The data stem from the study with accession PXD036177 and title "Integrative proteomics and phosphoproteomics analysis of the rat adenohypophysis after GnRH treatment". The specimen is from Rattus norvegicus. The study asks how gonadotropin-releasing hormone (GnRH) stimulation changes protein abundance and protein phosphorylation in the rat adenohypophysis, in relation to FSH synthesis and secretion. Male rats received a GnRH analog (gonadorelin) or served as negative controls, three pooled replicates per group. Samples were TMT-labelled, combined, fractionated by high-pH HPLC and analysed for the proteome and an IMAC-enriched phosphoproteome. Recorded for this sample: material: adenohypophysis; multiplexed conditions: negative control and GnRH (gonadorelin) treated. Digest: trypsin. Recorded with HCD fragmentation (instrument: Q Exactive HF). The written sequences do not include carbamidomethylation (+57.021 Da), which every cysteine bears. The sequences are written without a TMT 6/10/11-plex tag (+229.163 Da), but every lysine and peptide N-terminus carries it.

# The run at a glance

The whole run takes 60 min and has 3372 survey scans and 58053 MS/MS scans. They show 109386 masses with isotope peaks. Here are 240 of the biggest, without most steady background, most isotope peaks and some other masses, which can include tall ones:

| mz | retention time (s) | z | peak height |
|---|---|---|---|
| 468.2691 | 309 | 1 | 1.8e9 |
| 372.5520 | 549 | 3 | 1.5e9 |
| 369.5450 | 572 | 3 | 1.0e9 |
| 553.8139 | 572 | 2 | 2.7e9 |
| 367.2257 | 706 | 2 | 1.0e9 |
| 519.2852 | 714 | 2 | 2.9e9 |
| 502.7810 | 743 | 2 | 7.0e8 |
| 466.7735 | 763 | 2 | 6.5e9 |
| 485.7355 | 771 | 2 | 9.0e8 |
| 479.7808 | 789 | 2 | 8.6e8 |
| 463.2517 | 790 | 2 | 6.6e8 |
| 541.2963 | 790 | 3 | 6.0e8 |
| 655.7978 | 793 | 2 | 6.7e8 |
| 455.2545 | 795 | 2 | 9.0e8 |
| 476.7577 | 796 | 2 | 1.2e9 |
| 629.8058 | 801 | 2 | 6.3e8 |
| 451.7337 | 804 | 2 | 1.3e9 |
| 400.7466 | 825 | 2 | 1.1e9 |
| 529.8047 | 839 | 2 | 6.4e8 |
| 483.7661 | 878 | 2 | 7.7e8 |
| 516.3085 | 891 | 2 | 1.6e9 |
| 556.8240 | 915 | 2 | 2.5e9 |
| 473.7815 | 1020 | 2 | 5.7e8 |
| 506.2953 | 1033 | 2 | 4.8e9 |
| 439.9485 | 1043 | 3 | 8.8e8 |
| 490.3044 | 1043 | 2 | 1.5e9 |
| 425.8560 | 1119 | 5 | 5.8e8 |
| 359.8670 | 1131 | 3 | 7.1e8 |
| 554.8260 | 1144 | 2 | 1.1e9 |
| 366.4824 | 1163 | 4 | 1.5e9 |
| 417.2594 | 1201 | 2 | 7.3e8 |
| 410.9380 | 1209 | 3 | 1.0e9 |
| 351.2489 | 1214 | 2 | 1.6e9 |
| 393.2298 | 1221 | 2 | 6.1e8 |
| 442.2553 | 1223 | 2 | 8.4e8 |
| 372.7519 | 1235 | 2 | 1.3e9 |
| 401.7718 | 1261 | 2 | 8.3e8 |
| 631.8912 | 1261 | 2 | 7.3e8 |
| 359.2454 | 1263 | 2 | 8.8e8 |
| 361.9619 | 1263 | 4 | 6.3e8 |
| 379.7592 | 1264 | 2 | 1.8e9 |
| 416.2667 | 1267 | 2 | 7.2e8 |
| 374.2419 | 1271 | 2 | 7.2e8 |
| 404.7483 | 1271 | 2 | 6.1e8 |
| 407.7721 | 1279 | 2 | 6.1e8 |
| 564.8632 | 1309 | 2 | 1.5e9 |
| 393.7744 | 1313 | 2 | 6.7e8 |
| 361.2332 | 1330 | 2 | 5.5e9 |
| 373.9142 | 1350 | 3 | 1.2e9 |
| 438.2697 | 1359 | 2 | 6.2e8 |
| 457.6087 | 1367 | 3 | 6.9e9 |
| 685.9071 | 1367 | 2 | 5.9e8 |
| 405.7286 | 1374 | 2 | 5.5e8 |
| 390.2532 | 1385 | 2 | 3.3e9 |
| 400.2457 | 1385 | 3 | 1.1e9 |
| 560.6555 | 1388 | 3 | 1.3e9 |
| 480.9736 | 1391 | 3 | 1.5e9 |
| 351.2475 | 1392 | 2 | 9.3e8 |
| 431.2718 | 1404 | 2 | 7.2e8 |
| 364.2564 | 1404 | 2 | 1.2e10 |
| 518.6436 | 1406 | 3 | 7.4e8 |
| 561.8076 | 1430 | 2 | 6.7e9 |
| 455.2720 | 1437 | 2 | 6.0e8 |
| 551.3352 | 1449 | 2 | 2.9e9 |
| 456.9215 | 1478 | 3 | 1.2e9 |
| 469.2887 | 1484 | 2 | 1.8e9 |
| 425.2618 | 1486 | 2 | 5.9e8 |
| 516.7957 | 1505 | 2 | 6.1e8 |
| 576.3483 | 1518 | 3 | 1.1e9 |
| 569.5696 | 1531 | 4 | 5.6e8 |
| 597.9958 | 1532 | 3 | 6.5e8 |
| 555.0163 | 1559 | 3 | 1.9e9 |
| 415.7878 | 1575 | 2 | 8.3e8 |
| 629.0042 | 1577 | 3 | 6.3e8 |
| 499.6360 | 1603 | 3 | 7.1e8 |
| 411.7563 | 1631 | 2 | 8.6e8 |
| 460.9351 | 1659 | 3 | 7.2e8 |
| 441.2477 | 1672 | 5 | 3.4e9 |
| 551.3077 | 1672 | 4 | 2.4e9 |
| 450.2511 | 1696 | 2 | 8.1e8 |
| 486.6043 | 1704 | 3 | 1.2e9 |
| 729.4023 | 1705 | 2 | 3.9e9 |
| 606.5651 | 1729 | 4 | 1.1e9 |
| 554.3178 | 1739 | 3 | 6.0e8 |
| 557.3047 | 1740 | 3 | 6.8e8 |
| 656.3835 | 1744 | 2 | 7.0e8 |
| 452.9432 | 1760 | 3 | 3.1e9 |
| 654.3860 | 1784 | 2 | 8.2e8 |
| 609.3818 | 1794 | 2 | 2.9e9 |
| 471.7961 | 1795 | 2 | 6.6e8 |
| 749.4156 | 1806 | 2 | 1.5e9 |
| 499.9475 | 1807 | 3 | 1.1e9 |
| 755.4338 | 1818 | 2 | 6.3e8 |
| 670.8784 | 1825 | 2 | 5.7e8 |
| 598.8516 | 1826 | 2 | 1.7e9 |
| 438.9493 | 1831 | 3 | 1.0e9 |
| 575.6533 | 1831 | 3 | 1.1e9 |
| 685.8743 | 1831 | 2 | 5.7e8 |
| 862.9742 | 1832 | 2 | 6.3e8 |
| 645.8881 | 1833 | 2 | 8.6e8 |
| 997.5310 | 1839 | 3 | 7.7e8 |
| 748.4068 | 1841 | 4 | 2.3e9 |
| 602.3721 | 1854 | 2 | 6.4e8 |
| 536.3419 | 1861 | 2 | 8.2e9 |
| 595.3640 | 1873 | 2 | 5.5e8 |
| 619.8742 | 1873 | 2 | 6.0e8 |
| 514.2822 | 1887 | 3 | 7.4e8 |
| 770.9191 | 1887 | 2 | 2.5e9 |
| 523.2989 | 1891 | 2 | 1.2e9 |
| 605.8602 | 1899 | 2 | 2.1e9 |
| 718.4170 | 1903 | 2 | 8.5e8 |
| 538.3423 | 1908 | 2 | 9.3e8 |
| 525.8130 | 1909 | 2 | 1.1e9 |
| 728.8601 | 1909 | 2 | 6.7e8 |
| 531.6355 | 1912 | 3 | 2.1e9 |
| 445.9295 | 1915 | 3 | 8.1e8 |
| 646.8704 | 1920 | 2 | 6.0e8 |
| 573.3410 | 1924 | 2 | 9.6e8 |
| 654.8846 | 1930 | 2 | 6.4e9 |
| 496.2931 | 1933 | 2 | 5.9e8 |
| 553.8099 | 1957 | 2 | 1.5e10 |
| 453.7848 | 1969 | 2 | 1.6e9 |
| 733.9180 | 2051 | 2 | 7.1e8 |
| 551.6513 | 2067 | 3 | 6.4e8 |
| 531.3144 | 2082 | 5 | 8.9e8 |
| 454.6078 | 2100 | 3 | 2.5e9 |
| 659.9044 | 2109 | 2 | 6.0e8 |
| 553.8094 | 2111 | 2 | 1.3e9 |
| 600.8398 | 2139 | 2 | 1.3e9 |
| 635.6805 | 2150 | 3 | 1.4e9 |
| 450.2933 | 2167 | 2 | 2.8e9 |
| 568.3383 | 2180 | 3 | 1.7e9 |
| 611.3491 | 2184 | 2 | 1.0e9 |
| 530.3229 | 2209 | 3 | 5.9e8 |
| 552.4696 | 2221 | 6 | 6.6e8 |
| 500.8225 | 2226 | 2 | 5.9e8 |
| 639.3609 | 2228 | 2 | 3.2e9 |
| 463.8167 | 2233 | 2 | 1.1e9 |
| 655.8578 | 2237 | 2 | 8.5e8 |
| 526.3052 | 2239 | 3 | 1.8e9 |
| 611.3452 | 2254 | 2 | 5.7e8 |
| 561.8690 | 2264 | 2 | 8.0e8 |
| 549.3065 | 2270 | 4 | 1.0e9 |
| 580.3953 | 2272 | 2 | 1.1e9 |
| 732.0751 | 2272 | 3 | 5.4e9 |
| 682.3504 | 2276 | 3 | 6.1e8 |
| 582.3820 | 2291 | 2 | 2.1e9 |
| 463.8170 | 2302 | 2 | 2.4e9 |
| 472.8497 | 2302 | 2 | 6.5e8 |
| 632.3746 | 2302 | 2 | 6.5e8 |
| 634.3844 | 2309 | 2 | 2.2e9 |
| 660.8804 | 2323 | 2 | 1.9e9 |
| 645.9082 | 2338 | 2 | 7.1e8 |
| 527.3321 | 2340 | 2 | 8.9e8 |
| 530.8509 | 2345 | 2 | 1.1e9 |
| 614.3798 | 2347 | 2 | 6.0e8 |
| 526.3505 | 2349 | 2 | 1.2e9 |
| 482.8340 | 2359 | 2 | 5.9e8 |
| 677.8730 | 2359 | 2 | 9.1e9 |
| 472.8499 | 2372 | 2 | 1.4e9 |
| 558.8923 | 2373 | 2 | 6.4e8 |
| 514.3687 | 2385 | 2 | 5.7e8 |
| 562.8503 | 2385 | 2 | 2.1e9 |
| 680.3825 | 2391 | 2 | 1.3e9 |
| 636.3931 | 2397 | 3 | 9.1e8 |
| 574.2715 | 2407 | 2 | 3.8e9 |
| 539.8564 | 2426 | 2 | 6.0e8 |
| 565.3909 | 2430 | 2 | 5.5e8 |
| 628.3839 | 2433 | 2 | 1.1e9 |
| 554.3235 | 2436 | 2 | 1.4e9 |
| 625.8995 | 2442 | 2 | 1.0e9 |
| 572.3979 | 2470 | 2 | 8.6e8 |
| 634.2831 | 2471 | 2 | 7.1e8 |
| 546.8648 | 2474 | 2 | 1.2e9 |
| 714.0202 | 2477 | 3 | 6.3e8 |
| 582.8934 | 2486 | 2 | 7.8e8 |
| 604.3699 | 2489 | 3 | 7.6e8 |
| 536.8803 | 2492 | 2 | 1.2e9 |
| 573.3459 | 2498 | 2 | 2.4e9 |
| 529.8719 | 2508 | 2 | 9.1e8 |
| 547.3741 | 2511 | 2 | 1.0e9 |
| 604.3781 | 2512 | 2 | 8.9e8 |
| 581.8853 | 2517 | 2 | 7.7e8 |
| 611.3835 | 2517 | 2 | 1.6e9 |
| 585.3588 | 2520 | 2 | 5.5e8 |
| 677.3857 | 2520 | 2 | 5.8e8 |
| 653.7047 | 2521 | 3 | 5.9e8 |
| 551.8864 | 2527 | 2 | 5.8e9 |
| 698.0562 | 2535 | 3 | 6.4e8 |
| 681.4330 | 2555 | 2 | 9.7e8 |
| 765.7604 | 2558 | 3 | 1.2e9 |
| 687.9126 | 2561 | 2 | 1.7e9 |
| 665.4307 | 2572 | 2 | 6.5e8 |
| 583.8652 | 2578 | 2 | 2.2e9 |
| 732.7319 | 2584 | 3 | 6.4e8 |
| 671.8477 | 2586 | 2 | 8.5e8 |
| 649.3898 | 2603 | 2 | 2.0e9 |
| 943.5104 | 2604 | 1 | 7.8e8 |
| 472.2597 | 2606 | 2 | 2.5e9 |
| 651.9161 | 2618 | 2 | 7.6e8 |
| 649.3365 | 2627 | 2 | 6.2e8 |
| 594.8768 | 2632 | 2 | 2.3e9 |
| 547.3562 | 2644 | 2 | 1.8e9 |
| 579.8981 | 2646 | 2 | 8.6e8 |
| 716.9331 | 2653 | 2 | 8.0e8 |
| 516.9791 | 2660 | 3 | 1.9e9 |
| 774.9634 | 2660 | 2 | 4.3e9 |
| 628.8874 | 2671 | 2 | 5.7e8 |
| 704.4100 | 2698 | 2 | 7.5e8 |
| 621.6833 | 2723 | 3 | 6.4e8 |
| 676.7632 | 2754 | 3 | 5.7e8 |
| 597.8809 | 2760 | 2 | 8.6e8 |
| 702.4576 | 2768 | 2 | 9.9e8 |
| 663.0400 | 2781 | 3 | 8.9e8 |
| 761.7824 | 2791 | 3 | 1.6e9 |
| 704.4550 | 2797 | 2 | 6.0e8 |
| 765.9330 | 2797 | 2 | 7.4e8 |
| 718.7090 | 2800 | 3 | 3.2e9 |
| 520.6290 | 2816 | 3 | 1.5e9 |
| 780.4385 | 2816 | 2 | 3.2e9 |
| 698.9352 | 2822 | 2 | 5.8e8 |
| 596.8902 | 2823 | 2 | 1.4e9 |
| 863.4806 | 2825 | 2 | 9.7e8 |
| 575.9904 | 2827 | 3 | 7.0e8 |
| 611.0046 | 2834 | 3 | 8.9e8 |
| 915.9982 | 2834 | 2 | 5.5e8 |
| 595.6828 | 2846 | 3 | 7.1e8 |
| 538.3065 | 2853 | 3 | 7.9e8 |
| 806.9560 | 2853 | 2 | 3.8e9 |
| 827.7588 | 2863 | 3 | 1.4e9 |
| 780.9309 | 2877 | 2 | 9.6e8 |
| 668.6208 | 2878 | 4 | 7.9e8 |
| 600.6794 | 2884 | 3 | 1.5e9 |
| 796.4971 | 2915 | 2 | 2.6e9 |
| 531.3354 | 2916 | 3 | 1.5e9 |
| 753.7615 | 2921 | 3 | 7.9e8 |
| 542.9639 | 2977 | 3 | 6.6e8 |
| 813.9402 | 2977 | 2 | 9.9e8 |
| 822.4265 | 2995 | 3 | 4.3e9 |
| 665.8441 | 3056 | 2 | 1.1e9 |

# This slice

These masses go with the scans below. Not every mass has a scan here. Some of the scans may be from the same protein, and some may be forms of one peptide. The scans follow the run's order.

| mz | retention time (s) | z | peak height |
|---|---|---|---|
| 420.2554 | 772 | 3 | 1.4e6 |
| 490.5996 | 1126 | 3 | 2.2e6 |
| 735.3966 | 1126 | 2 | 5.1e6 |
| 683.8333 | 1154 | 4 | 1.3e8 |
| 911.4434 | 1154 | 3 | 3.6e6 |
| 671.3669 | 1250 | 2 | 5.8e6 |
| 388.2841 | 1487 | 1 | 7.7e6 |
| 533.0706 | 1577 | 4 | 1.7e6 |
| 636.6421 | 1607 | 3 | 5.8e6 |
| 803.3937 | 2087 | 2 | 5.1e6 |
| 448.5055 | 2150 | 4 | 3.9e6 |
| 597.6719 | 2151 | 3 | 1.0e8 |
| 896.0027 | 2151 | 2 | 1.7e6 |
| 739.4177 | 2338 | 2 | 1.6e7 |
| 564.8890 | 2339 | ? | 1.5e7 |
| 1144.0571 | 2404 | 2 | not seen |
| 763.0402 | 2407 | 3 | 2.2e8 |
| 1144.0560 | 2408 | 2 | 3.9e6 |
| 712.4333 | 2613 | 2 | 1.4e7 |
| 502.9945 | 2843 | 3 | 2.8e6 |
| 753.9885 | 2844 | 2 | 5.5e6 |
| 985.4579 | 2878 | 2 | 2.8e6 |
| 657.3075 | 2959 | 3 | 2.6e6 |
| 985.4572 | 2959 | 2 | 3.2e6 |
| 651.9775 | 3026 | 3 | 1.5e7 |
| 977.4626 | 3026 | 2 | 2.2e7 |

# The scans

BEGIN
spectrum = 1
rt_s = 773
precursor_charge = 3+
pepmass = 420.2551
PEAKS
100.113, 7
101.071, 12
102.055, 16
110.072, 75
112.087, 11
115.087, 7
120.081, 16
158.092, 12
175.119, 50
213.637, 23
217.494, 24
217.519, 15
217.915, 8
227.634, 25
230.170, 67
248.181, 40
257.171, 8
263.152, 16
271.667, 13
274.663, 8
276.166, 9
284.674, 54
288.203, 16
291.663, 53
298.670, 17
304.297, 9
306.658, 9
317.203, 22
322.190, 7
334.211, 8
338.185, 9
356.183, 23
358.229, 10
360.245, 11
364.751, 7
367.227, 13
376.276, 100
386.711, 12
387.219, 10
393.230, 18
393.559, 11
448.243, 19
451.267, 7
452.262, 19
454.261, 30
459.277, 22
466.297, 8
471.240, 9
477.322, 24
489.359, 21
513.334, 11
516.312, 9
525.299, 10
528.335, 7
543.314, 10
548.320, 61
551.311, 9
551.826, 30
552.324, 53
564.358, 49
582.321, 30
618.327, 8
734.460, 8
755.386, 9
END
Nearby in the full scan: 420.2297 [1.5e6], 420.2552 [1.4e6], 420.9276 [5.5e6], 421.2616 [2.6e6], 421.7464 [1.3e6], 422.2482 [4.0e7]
Fragment ions:
y1	376.276
y2	477.322
y3	564.358
y5	734.460
b1	317.203
b2	454.261
b2++	227.634
b3	525.299
b3++	263.152
b4	582.321
b4++	291.663
imm. H	110.072
intact tag	230.170
Likeliest peptide: SHAGLSTK (prob. 99%)
From: Type-1 angiotensin II receptor B (Agtr1b, P29089)

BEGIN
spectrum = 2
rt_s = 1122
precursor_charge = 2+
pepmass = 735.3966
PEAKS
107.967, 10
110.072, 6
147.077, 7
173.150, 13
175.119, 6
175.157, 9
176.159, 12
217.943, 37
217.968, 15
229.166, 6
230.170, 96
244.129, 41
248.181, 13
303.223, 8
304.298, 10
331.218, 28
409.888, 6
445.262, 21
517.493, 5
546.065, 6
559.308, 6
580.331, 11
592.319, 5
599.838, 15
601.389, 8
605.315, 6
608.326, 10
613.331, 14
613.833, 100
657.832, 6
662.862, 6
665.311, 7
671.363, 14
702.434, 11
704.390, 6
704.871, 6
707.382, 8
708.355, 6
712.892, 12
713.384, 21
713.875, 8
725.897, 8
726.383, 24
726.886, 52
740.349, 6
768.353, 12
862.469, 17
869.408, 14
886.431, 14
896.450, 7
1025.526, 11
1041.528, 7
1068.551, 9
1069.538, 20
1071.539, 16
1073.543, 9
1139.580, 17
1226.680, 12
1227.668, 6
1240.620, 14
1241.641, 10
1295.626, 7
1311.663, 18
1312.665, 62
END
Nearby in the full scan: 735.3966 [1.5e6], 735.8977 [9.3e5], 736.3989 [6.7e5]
Fragment ions:
y1	147.077
y2	244.129
y3	601.389
y4	702.434
y5	862.469
y6	1025.526
y7	1139.580
b1	331.218
b2	445.262
b3	608.326
b4	768.353
b5	869.408
b6	1226.680
b6++	613.833
b6-NH3++	605.315
a1	303.223
a3	580.331
precursor-H2O++	726.383
precursor-NH3++	726.886
intact tag	230.170
Likeliest peptide: TNYCTKPQ (prob. 99%)
From: Thyrotropin subunit beta (Tshb, P04652)

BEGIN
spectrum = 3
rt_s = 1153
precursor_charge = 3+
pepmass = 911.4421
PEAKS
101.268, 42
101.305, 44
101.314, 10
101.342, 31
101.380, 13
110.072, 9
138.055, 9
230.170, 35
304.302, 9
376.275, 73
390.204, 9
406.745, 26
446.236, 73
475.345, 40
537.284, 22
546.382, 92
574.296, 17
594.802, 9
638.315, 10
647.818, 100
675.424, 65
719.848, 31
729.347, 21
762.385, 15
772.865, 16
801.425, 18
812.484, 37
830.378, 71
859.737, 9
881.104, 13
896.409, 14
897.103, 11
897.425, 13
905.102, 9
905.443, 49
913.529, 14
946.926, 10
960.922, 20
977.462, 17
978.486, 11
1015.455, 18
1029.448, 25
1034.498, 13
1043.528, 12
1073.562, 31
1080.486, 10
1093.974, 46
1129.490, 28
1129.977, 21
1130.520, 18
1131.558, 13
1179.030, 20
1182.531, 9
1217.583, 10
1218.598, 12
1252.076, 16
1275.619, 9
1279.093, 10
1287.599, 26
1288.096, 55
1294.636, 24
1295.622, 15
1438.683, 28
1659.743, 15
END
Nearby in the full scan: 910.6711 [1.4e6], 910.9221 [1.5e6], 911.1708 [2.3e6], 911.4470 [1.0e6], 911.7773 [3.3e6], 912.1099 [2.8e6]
Fragment ions:
y1	376.275
y2	475.345
y3	546.382
y4	675.424
y5	812.484
y5++	406.745
y6	913.529
y7	1073.562
y7++	537.284
y8++	594.802
y9	1275.619
y9++	638.315
y10	1438.683
y10++	719.848
b1	390.204
b7	1294.636
b7++	647.818
b8++	729.347
b9++	772.865
b10	1659.743
b10++	830.378
b12++	960.922
b13++	1029.448
b14++	1093.974
b15++	1129.490
b16++	1179.030
precursor-H2O+++	905.443
imm. H	110.072
intact tag	230.170
Likeliest peptide: CGKCNTDYSDCTHEAVK (prob. 99%)
From: Thyrotropin subunit beta (Tshb, P04652)

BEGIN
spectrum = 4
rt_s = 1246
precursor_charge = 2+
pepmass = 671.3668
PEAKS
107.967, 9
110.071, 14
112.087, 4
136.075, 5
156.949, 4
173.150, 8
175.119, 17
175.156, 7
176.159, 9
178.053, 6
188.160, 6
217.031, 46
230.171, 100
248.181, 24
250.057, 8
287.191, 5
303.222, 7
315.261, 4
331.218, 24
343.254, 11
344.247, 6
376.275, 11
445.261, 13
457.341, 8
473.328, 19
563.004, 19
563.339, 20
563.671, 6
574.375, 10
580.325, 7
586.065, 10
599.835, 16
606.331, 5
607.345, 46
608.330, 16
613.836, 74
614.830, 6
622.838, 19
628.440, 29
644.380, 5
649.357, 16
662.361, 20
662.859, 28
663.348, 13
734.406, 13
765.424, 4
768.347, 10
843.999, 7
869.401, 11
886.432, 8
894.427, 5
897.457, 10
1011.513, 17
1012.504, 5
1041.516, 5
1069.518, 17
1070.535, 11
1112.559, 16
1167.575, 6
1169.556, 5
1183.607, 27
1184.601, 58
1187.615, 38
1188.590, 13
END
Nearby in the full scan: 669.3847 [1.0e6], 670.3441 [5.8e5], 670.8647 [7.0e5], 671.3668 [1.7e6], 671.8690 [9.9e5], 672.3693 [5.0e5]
Against scan 2, this peptide measures about 128.06 Da lighter. The peaks in common include that scan's b1, b2, b4, b5 and b6++. Moved by the same mass: scan 2's y3 to 473.328 (y2 here), y4 to 574.375 (y3 here), y5 to 734.406 (y4 here), y7 to 1011.513 (y6 here).
Fragment ions:
y2	473.328
y3	574.375
y4	734.406
y6	1011.513
b1	331.218
b2	445.261
b4	768.347
b5	869.401
b6++	613.836
a1	303.222
a3	580.325
precursor-H2O++	662.361
imm. Y	136.075
intact tag	230.171
precursor-H2O++ M+1	662.859
Likeliest peptide: TNYCTKP (prob. 99%)
From: Thyrotropin subunit beta (Tshb, P04652)

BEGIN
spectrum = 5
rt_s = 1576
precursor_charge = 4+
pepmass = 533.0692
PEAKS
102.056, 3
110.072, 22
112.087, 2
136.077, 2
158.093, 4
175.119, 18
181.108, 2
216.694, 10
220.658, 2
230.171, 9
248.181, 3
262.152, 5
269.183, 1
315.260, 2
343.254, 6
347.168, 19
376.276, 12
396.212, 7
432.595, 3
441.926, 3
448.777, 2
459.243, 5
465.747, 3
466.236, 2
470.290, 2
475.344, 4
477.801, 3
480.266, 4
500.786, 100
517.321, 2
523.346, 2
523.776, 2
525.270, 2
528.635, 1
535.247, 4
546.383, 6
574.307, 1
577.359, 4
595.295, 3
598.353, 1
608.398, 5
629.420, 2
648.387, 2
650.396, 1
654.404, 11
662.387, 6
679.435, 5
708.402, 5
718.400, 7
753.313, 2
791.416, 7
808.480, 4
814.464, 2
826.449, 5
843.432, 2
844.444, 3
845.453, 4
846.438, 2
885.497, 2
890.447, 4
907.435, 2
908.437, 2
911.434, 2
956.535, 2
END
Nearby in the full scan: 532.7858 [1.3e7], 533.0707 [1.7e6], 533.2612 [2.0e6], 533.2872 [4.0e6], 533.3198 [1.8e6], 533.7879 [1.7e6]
Fragment ions:
y1	376.276
y2	475.344
y3	546.383
b4++	477.801
b7++	598.353
b8++	662.387
b8+++	441.926
b10+++	528.635
y4-CH4SO	629.420
b5-H2O++	517.321
imm. H	110.072
intact tag	230.171
Likeliest peptide: MVHKPSGQIM[Oxidation]AVK (prob. 99%)
From: mitogen-activated protein kinase kinase (Map2k4, A0A8I5ZS39)
Likely also present: LPPAAEPVDHAPR, charge 3, m/z 533.63; its peaks: y1 175.119, y4 480.266, y5 595.295, b4 608.398, b5 679.435, y7 791.416, b6 808.480

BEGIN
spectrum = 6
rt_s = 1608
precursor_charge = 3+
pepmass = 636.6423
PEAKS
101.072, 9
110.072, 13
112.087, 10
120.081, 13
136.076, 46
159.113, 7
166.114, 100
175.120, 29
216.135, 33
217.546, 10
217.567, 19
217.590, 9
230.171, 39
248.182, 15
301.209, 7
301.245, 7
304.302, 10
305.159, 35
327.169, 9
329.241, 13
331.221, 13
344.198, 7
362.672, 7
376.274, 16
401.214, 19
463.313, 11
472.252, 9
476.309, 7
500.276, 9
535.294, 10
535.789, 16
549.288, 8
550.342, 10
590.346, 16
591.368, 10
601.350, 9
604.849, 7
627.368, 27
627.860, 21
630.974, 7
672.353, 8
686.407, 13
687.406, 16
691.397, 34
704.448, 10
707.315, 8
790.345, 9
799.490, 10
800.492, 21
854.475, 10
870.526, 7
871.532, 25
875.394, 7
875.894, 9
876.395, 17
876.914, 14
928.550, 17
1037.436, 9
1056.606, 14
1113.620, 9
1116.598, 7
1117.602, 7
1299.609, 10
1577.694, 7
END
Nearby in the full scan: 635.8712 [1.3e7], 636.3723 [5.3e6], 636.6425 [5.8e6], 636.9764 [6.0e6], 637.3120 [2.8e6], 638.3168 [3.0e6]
Fragment ions:
y1	175.120
y2	331.221
y2++	166.114
y4++	305.159
y5++	362.672
y12++	790.345
b1	329.241
b2	476.309
b3	590.346
b4	691.397
b9	1299.609
b11	1577.694
y5-NH3	707.315
y8-NH3	1037.436
a1	301.245
precursor-NH3+++	630.974
imm. R-NH3	112.087
imm. F	120.081
imm. Y	136.076
intact tag	230.171
Likeliest peptide: VFNTYSNEDYDRR (prob. 99%)
From: Neurabin-1 (Ppp1r9a, O35867)

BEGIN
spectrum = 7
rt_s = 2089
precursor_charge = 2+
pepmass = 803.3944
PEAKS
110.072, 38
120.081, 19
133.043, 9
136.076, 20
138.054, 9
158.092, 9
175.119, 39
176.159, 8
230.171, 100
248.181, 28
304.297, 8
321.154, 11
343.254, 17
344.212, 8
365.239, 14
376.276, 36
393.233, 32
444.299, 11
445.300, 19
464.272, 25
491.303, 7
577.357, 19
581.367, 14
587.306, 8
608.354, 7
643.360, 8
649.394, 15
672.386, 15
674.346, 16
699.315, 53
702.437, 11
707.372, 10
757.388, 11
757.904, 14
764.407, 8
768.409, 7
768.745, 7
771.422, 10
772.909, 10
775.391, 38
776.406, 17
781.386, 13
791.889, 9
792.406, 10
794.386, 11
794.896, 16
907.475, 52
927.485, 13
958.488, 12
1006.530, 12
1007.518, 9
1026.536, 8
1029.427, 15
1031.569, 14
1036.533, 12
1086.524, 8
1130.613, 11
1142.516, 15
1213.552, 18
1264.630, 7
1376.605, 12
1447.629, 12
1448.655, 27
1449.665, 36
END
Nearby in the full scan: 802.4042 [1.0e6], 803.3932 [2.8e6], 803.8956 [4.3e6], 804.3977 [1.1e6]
Fragment ions: -
Likeliest peptide: no peptide assigned

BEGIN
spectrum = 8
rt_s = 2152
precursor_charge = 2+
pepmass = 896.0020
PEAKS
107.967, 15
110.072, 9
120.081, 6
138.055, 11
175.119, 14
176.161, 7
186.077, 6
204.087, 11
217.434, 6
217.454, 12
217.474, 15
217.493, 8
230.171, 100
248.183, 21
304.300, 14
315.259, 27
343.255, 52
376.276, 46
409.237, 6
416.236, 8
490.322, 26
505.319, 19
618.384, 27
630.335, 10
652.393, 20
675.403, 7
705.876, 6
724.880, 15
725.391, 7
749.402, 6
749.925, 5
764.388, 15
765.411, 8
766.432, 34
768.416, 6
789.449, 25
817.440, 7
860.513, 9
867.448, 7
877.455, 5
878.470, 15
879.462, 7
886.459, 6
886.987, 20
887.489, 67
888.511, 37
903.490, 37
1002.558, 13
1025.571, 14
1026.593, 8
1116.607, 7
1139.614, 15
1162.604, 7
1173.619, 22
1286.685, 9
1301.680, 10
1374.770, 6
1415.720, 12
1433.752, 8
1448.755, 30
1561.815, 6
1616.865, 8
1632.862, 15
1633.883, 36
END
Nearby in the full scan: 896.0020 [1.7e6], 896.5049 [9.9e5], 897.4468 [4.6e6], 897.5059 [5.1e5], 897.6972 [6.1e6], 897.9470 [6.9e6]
Fragment ions:
y1	376.276
y2	505.319
y3	652.393
y4	766.432
y5	903.490
y6	1002.558
y7	1116.607
y8	1173.619
y9	1301.680
y10	1448.755
y10++	724.880
b1	343.255
b2	490.322
b3	618.384
b4	675.403
b5	789.449
b6	888.511
b7	1025.571
b8	1139.614
b9	1286.685
b10	1415.720
y4-NH3	749.402
y5-NH3	886.459
a1	315.259
precursor-H2O++	886.987
precursor-NH3++	887.489
imm. H	110.072
imm. F	120.081
intact tag	230.171
Likeliest peptide: IFQGNVHNFEK (prob. 99%)
From: U5 small nuclear ribonucleoprotein 40 kDa protein (Snrnp40, D4A944)

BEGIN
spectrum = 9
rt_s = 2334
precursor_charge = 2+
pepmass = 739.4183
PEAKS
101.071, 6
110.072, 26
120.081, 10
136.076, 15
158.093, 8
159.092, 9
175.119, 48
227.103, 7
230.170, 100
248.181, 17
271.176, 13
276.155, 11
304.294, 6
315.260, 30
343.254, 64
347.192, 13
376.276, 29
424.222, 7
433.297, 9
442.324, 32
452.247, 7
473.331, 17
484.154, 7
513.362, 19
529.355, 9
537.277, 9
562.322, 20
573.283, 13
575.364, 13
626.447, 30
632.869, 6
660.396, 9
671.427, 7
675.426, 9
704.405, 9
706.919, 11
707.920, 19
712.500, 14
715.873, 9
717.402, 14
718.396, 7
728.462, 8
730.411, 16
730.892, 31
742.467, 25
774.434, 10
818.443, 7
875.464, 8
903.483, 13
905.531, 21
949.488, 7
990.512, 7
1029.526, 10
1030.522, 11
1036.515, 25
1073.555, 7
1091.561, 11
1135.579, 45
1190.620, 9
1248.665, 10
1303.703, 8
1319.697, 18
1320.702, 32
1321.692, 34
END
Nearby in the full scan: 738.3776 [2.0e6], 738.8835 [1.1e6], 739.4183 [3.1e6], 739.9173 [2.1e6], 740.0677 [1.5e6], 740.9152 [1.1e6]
Fragment ions:
y1	175.119
y7	818.443
y8	949.488
y9	1036.515
y10	1135.579
b1	343.254
b2	442.324
b3	529.355
b4	660.396
b5	774.434
b6	903.483
b7	990.512
b8	1091.561
b9	1190.620
b10	1303.703
y1-NH3	158.093
y2-NH3	271.176
b8-H2O	1073.555
a1	315.260
precursor-H2O++	730.411
intact tag	230.170
Likeliest peptide: IVSMNESTVLR (prob. 99%)
From: Phosphatidate cytidylyltransferase, mitochondrial (Tamm41, D3ZKT0)

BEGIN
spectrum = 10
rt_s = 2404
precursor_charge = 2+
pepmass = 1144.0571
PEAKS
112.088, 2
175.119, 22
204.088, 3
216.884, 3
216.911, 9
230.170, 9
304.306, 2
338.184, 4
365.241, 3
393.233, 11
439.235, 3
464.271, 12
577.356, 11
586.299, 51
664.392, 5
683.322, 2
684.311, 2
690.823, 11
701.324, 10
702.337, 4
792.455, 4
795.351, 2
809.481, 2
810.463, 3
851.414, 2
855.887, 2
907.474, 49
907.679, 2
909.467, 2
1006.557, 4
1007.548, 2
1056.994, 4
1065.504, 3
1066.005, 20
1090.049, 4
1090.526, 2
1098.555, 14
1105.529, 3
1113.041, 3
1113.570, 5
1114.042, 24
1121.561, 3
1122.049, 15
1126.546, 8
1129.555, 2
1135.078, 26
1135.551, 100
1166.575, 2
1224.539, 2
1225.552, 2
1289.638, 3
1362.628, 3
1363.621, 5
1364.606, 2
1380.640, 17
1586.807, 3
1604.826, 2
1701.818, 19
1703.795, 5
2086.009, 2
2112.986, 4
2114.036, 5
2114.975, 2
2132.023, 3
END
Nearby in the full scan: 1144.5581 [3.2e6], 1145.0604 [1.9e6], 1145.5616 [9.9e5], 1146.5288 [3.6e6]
Fragment ions:
y1	175.119
y2	338.184
y3	439.235
y4	586.299
y5	701.324
y10	1380.640
y10++	690.823
y13++	855.887
b1	393.233
b2	464.271
b3	577.356
b4	664.392
b5	792.455
b6	907.474
b7	1006.557
b8	1166.575
b11	1586.807
b12	1701.818
b12++	851.414
b15	2112.986
b15++	1056.994
y5-H2O	683.322
y5-NH3	684.311
y10-H2O	1362.628
y10-NH3	1363.621
a1	365.241
precursor-NH3++	1135.551
imm. R-NH3	112.088
intact tag	230.170
Likeliest peptide: YALSQDVCTYRDFTYR (prob. 99%)
From: Thyrotropin subunit beta (Tshb, P04652)

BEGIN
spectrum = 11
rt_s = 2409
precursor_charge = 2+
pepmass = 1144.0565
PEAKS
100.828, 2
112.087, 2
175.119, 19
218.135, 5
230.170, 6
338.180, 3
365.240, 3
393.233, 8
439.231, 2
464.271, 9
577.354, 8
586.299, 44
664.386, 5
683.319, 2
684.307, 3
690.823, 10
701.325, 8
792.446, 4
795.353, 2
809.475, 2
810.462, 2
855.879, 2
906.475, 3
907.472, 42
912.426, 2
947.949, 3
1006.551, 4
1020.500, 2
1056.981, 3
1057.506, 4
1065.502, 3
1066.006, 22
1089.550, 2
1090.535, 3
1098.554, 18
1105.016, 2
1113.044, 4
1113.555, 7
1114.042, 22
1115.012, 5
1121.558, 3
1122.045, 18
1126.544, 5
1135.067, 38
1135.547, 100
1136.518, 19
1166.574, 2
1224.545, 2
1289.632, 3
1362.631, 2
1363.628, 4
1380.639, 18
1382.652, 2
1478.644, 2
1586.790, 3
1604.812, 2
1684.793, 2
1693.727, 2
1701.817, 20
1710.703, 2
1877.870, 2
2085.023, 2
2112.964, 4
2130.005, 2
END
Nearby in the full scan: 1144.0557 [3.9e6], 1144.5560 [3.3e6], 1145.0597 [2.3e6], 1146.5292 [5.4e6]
Same precursor as scan 10 and at about the same time. Shared peaks include scan 10's y1, y2, y3, y4, y5, y10, y10++ and y13++.
Fragment ions:
y1	175.119
y2	338.180
y3	439.231
y4	586.299
y5	701.325
y7	1020.500
y10	1380.639
y10++	690.823
y13++	855.879
y14++	912.426
y15++	947.949
b1	393.233
b2	464.271
b3	577.354
b4	664.386
b5	792.446
b6	907.472
b7	1006.551
b8	1166.574
b11	1586.790
b12	1701.817
b15	2112.964
y5-H2O	683.319
y5-NH3	684.307
y10-H2O	1362.631
y10-NH3	1363.628
y11-NH3	1478.644
y13-NH3	1693.727
y15-NH3	1877.870
b12-NH3	1684.793
a1	365.240
precursor-NH3++	1135.547
imm. R-NH3	112.087
intact tag	230.170
Likeliest peptide: YALSQDVCTYRDFTYR (prob. 99%)
From: Thyrotropin subunit beta (Tshb, P04652)

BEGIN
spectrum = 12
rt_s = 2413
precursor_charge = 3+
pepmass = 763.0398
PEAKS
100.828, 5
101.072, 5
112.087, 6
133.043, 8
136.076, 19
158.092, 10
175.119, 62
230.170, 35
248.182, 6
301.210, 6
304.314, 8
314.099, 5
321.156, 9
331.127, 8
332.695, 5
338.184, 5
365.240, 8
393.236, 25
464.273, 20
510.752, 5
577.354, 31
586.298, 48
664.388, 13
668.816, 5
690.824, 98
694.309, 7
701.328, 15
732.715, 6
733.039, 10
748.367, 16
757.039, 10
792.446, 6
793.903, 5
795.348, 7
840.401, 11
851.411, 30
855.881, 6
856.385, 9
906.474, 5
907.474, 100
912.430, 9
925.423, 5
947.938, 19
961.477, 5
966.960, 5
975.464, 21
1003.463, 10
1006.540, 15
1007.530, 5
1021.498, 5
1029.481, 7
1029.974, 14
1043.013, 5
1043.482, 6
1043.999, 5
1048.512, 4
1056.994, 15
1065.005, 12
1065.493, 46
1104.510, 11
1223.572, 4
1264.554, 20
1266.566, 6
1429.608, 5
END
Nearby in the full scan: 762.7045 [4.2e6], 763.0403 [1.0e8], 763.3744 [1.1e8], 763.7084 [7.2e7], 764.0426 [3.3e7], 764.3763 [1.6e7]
Same neutral mass as scan 11, in a different charge state and at about the same time. The peaks in common include that scan's y1, y2, y4, y5, y10++, y13++, y14++ and y15++.
Fragment ions:
y1	175.119
y2	338.184
y4	586.298
y5	701.328
y7++	510.752
y10++	690.824
y13++	855.881
y14++	912.430
y15++	947.938
b1	393.236
b2	464.273
b3	577.354
b4	664.388
b5	792.446
b6	907.474
b7	1006.540
b11++	793.903
b12++	851.411
b14++	975.464
b15++	1056.994
y1-NH3	158.092
y2-NH3	321.156
y6-NH3	840.401
y7-NH3	1003.463
y8-NH3	1104.510
y9-NH3	1264.554
b14-NH3++	966.960
a1	365.240
precursor-H2O+++	757.039
int SQD	331.127
imm. Q	101.072
imm. R-NH3	112.087
imm. C(cam)	133.043
imm. Y	136.076
intact tag	230.170
y13++ M+1	856.385
Likeliest peptide: YALSQDVCTYRDFTYR (prob. 99%)
From: Thyrotropin subunit beta (Tshb, P04652)

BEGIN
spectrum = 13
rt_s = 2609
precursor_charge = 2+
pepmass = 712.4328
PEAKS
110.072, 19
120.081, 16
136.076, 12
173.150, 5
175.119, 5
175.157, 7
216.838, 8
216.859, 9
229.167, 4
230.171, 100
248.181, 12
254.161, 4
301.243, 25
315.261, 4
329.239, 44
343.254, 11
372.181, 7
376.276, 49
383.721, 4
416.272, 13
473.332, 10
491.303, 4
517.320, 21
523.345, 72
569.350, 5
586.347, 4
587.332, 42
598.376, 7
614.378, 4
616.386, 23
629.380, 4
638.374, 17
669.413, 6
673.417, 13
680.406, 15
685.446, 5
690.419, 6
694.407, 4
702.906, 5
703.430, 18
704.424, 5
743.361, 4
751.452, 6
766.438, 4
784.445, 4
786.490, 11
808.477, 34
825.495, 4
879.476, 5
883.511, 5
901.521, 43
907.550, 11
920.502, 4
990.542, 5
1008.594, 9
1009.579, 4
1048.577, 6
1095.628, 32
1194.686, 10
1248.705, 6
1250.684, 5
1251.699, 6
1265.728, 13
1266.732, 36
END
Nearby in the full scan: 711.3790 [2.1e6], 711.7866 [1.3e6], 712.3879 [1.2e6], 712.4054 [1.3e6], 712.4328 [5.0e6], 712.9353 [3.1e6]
Fragment ions:
y1	376.276
y2	523.345
y3	638.374
y4	751.452
y5	808.477
y6	907.550
y7	1008.594
y8	1095.628
b1	329.239
b2	416.272
b3	517.320
b4	616.386
b5	673.417
b6	786.490
b7	901.521
b4-H2O	598.376
b7-H2O	883.511
a1	301.243
precursor-H2O++	703.430
imm. F	120.081
intact tag	230.171
Likeliest peptide: VSTVGIDFK (prob. 99%)
From: Ras-related protein Rab-3B (Rab3b, Q63941) (or a close relative)

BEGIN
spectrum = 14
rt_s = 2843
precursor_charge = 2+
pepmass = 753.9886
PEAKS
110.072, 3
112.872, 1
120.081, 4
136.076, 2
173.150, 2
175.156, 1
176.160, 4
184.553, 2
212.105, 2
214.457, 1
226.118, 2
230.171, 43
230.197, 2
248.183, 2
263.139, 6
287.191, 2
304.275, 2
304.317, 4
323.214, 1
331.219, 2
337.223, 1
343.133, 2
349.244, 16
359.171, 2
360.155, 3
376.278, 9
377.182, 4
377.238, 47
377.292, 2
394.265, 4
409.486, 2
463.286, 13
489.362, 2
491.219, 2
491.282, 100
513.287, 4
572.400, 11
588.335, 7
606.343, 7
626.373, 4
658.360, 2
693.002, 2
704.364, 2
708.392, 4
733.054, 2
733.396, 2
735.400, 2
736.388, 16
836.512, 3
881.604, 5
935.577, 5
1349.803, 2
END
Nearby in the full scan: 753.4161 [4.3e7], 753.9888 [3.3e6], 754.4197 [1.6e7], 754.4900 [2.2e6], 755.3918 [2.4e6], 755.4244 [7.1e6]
Fragment ions:
y1	376.278
y3	572.400
y6	881.604
b1	287.191
b3	513.287
b4	626.373
b6	836.512
b7	935.577
intact tag	230.171
Likeliest peptide: GPELPLVPVK (prob. 90%)
From: U5 small nuclear ribonucleoprotein 40 kDa protein (Snrnp40, D4A944)

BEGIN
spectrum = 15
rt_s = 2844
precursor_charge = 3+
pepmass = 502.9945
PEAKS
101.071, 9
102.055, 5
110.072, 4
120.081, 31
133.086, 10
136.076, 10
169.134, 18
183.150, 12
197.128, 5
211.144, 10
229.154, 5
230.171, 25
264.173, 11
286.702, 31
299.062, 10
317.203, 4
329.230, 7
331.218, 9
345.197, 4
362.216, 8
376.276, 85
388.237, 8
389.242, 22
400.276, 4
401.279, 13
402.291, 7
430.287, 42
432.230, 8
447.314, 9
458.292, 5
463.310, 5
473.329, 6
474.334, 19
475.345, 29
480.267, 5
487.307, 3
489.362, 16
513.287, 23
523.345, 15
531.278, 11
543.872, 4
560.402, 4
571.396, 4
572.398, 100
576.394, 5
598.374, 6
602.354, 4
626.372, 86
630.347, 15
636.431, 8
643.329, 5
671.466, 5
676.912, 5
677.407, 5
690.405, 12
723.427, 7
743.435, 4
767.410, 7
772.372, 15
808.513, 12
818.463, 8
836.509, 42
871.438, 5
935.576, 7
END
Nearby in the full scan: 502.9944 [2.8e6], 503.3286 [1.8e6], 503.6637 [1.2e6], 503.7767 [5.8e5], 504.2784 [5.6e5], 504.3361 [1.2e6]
The same neutral mass as scan 14, in a different charge state and at about the same time. The peaks in common include that scan's b3, b4, b6, b7, y1 and y3.
Fragment ions:
y1	376.276
y2	475.345
y3	572.398
y3++	286.702
y4	671.466
b3	513.287
b4	626.372
b5	723.427
b6	836.509
b7	935.576
a4	598.374
a6	808.513
int VP-CO	169.134
int LP-CO	183.150
int VP	197.128
int LP	211.144
imm. E	102.055
intact tag	230.171
Likeliest peptide: GPELPLVPVK (prob. 99%)
From: U5 small nuclear ribonucleoprotein 40 kDa protein (Snrnp40, D4A944)

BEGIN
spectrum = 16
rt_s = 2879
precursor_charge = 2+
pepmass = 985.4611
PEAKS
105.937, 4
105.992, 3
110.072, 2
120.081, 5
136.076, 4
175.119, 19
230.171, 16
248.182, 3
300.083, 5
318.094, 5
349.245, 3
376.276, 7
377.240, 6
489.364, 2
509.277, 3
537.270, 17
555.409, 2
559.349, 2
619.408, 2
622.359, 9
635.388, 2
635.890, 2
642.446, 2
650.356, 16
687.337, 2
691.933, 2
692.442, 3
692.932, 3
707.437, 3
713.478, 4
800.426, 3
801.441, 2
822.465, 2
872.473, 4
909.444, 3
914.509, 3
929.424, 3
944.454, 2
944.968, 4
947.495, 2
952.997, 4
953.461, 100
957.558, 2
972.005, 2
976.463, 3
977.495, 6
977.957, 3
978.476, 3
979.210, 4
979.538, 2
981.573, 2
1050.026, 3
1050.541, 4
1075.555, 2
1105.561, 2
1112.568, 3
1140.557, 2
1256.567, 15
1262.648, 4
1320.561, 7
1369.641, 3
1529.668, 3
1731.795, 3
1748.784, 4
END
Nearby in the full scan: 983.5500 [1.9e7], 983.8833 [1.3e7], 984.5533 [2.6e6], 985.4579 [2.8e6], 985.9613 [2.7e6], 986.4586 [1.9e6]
Fragment ions:
y1	175.119
y10	1320.561
b1	377.240
b2	537.270
b3	650.356
b6	977.495
b7	1140.557
y7-CH4SO	929.424
y10-CH4SO	1256.567
y11-CH4SO	1369.641
y12-CH4SO	1529.668
b12-CH4SO	1731.795
a1	349.245
a2	509.277
a3	622.359
a7	1112.568
precursor-CH4SO++	953.461
imm. F	120.081
imm. Y	136.076
intact tag	230.171
Likeliest peptide: FCIPTEYM[Oxidation]MYVDR (prob. 50%) / FCIPTEYMM[Oxidation]YVDR (prob. 50%)
The doubt is over which residue is modified.
From: Thyrotropin subunit beta (Tshb, P04652)

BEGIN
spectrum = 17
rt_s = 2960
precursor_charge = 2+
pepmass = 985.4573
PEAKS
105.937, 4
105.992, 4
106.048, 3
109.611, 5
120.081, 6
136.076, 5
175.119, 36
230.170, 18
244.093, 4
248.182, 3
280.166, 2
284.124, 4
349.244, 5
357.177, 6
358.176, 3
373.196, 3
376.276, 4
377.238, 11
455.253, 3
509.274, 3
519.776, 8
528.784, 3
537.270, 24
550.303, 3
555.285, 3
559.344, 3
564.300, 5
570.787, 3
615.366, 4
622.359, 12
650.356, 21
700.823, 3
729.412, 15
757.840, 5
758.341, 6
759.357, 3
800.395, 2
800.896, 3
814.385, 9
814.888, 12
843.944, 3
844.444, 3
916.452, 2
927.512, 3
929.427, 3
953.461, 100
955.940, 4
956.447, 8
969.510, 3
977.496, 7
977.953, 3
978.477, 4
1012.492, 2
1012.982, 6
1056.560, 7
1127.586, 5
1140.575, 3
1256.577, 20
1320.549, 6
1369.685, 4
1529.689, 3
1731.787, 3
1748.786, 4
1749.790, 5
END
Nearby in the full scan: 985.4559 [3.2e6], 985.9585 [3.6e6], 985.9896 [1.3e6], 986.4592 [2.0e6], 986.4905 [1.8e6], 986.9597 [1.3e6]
Fragment ions:
y1	175.119
y10	1320.549
b1	377.238
b2	537.270
b3	650.356
b6	977.496
b7	1140.575
b12-CH4SO	1731.787
a1	349.244
a2	509.274
a3	622.359
precursor-CH4SO++	953.461
imm. F	120.081
imm. Y	136.076
intact tag	230.170
Likeliest peptide: FCIPTEYM[Oxidation]MYVDR (prob. 55%) / FCIPTEYMM[Oxidation]YVDR (prob. 45%)
The doubt is over which residue is modified.
From: Thyrotropin subunit beta (Tshb, P04652)

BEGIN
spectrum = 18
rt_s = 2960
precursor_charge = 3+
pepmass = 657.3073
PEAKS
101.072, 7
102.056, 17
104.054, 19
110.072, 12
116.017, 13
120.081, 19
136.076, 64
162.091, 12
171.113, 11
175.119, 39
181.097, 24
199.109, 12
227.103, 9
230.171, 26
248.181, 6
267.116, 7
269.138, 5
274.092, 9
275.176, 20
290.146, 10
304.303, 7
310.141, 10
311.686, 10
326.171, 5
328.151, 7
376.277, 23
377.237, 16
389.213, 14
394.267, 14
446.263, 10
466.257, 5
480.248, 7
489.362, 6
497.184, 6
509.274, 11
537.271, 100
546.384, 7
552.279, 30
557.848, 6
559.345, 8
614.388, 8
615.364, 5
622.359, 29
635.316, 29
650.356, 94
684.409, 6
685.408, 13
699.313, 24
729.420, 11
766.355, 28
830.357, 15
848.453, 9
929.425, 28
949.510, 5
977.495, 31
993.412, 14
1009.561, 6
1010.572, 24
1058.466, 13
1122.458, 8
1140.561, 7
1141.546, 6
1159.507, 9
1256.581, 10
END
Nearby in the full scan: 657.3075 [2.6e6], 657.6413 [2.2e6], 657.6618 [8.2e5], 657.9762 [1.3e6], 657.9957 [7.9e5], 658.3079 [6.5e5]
Fragment ions:
y1	175.119
y2	290.146
y3	389.213
y4	552.279
y5	699.313
y6	830.357
y7	993.412
y8	1122.458
b1	377.237
b2	537.271
b3	650.356
b5	848.453
b6	977.495
b7	1140.561
y5-CH4SO	635.316
y6-CH4SO	766.355
y7-CH4SO	929.425
y8-CH4SO	1058.466
y9-CH4SO	1159.507
a2	509.274
a3	622.359
int PT-CO	171.113
int PT-H2O	181.097
int PT	199.109
int PTE-H2O	310.141
int PTE	328.151
imm. E	102.056
imm. M	104.054
imm. F	120.081
imm. Y	136.076
intact tag	230.171
Likeliest peptide: FCIPTEYMM[Oxidation]YVDR (prob. 95%)
From: Thyrotropin subunit beta (Tshb, P04652)

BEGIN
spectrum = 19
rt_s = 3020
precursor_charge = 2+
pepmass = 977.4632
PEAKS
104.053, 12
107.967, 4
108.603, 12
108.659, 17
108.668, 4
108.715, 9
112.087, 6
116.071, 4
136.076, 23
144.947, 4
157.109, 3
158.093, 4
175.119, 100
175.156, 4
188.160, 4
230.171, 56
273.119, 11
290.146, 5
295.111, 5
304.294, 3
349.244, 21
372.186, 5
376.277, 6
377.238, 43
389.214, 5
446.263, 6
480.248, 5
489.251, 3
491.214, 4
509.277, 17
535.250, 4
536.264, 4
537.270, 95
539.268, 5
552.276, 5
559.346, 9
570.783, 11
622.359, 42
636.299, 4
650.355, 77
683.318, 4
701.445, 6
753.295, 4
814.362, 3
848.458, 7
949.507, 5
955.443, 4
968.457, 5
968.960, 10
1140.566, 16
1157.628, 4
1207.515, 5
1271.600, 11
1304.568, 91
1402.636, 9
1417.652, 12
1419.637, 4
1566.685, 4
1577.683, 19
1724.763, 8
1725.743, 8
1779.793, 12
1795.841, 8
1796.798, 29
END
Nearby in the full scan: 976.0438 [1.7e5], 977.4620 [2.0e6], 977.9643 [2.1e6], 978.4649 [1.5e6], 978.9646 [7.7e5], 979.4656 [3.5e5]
Relative to scan 18, the neutral mass is about 15.99 Da lighter. Recurring here: that scan's b2, b3, b5, b7, y1, y2, y3 and y4. Moved by the same mass: scan 18's y5 to 683.318, y6 to 814.362.
Fragment ions:
y1	175.119
y2	290.146
y3	389.214
y4	552.276
y5	683.318
y6	814.362
y9	1207.515
y10	1304.568
y11	1417.652
y12	1577.683
b1	377.238
b2	537.270
b3	650.355
b5	848.458
b7	1140.566
b8	1271.600
b9	1402.636
b12	1779.793
y1-H2O	157.109
y1-NH3	158.093
y2-NH3	273.119
y3-NH3	372.186
y4-NH3	535.250
a1	349.244
a2	509.277
a3	622.359
precursor-H2O++	968.457
int YM	295.111
int PTEY	491.214
int PTEYMM	753.295
imm. M	104.053
imm. R-NH3	112.087
imm. Y	136.076
intact tag	230.171
precursor-H2O++ M+1	968.960
Likeliest peptide: FCIPTEYMMYVDR (prob. 99%)
From: Thyrotropin subunit beta (Tshb, P04652)

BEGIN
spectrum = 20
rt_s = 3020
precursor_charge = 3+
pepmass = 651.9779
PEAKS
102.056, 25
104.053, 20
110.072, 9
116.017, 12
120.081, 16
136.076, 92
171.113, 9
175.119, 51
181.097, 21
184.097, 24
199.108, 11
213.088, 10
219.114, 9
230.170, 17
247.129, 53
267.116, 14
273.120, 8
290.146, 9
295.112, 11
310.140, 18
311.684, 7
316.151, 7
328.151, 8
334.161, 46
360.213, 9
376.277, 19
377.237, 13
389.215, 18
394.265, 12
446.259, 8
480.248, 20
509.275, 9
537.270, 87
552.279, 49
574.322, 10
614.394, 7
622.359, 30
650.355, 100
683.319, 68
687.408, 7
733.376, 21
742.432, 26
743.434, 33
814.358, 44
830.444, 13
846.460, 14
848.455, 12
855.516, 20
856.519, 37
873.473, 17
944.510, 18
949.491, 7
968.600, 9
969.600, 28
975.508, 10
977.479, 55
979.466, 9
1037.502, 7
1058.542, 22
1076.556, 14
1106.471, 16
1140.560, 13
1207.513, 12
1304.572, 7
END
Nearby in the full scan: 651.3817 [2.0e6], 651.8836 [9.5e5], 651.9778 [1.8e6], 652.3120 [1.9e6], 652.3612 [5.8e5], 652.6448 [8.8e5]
The same neutral mass as scan 19, at another charge and at about the same time. Shared peaks include that scan's y1, y2, y3, y4, y5, y6, y9 and y10.
Fragment ions:
y1	175.119
y2	290.146
y3	389.215
y4	552.279
y5	683.319
y6	814.358
y8	1106.471
y9	1207.513
y10	1304.572
b1	377.237
b2	537.270
b3	650.355
b5	848.455
b7	1140.560
y2-NH3	273.120
b5-H2O	830.444
a2	509.275
a3	622.359
int PT-CO	171.113
int PT-H2O	181.097
int PT	199.108
int YM-CO	267.116
int YM	295.112
int PTE-H2O	310.140
int PTE	328.151
imm. E	102.056
imm. M	104.053
imm. F	120.081
imm. Y	136.076
intact tag	230.170
Likeliest peptide: FCIPTEYMMYVDR (prob. 99%)
From: Thyrotropin subunit beta (Tshb, P04652)

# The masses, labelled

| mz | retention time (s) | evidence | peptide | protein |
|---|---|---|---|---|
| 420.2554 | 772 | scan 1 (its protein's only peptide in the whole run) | SHAGLSTK | Agtr1b (rests on one peptide) |
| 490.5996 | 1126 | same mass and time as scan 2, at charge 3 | TNYCTKPQ | Tshb |
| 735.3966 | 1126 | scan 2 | TNYCTKPQ | Tshb |
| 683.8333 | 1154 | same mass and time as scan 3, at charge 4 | CGKCNTDYSDCTHEAVK | Tshb |
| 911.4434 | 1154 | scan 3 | CGKCNTDYSDCTHEAVK | Tshb |
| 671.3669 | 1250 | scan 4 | TNYCTKP | Tshb |
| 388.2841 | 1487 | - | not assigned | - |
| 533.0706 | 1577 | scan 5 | MVHKPSGQIM[Oxidation]AVK | Map2k4 |
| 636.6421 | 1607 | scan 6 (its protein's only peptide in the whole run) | VFNTYSNEDYDRR | Ppp1r9a (rests on one peptide) |
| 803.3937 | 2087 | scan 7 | not assigned | - |
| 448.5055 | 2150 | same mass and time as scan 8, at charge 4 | IFQGNVHNFEK | Snrnp40 |
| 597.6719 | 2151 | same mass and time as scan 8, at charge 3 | IFQGNVHNFEK | Snrnp40 |
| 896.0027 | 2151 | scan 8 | IFQGNVHNFEK | Snrnp40 |
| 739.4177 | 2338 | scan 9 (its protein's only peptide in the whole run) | IVSMNESTVLR | Tamm41 (rests on one peptide) |
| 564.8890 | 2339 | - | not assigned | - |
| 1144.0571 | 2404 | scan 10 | YALSQDVCTYRDFTYR | Tshb |
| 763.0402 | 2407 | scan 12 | YALSQDVCTYRDFTYR | Tshb |
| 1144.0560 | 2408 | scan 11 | YALSQDVCTYRDFTYR | Tshb |
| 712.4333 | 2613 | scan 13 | VSTVGIDFK | Rab3b (or a close relative) |
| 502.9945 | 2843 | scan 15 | GPELPLVPVK | Snrnp40 |
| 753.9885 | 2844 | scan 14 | GPELPLVPVK | Snrnp40 |
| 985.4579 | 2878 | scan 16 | FCIPTEYM[Oxidation]MYVDR (site uncertain) | Tshb |
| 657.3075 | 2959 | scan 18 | FCIPTEYMM[Oxidation]YVDR | Tshb |
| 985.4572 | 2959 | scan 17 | FCIPTEYM[Oxidation]MYVDR (site uncertain) | Tshb |
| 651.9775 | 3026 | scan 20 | FCIPTEYMMYVDR | Tshb |
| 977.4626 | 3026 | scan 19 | FCIPTEYMMYVDR | Tshb |

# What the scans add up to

- Scans 2, 3, 4, 10, 11, 12, 16, 17, 18, 19 and 20: 5 peptides of Thyrotropin subunit beta (Tshb, P04652). These scans cover residues 21-33, 65-80 and 105-129 of its 138 residues.
- Scans 8, 14 and 15: 2 peptides of U5 small nuclear ribonucleoprotein 40 kDa protein (Snrnp40, D4A944). These scans cover residues 51-60 and 319-329 of its 400 residues.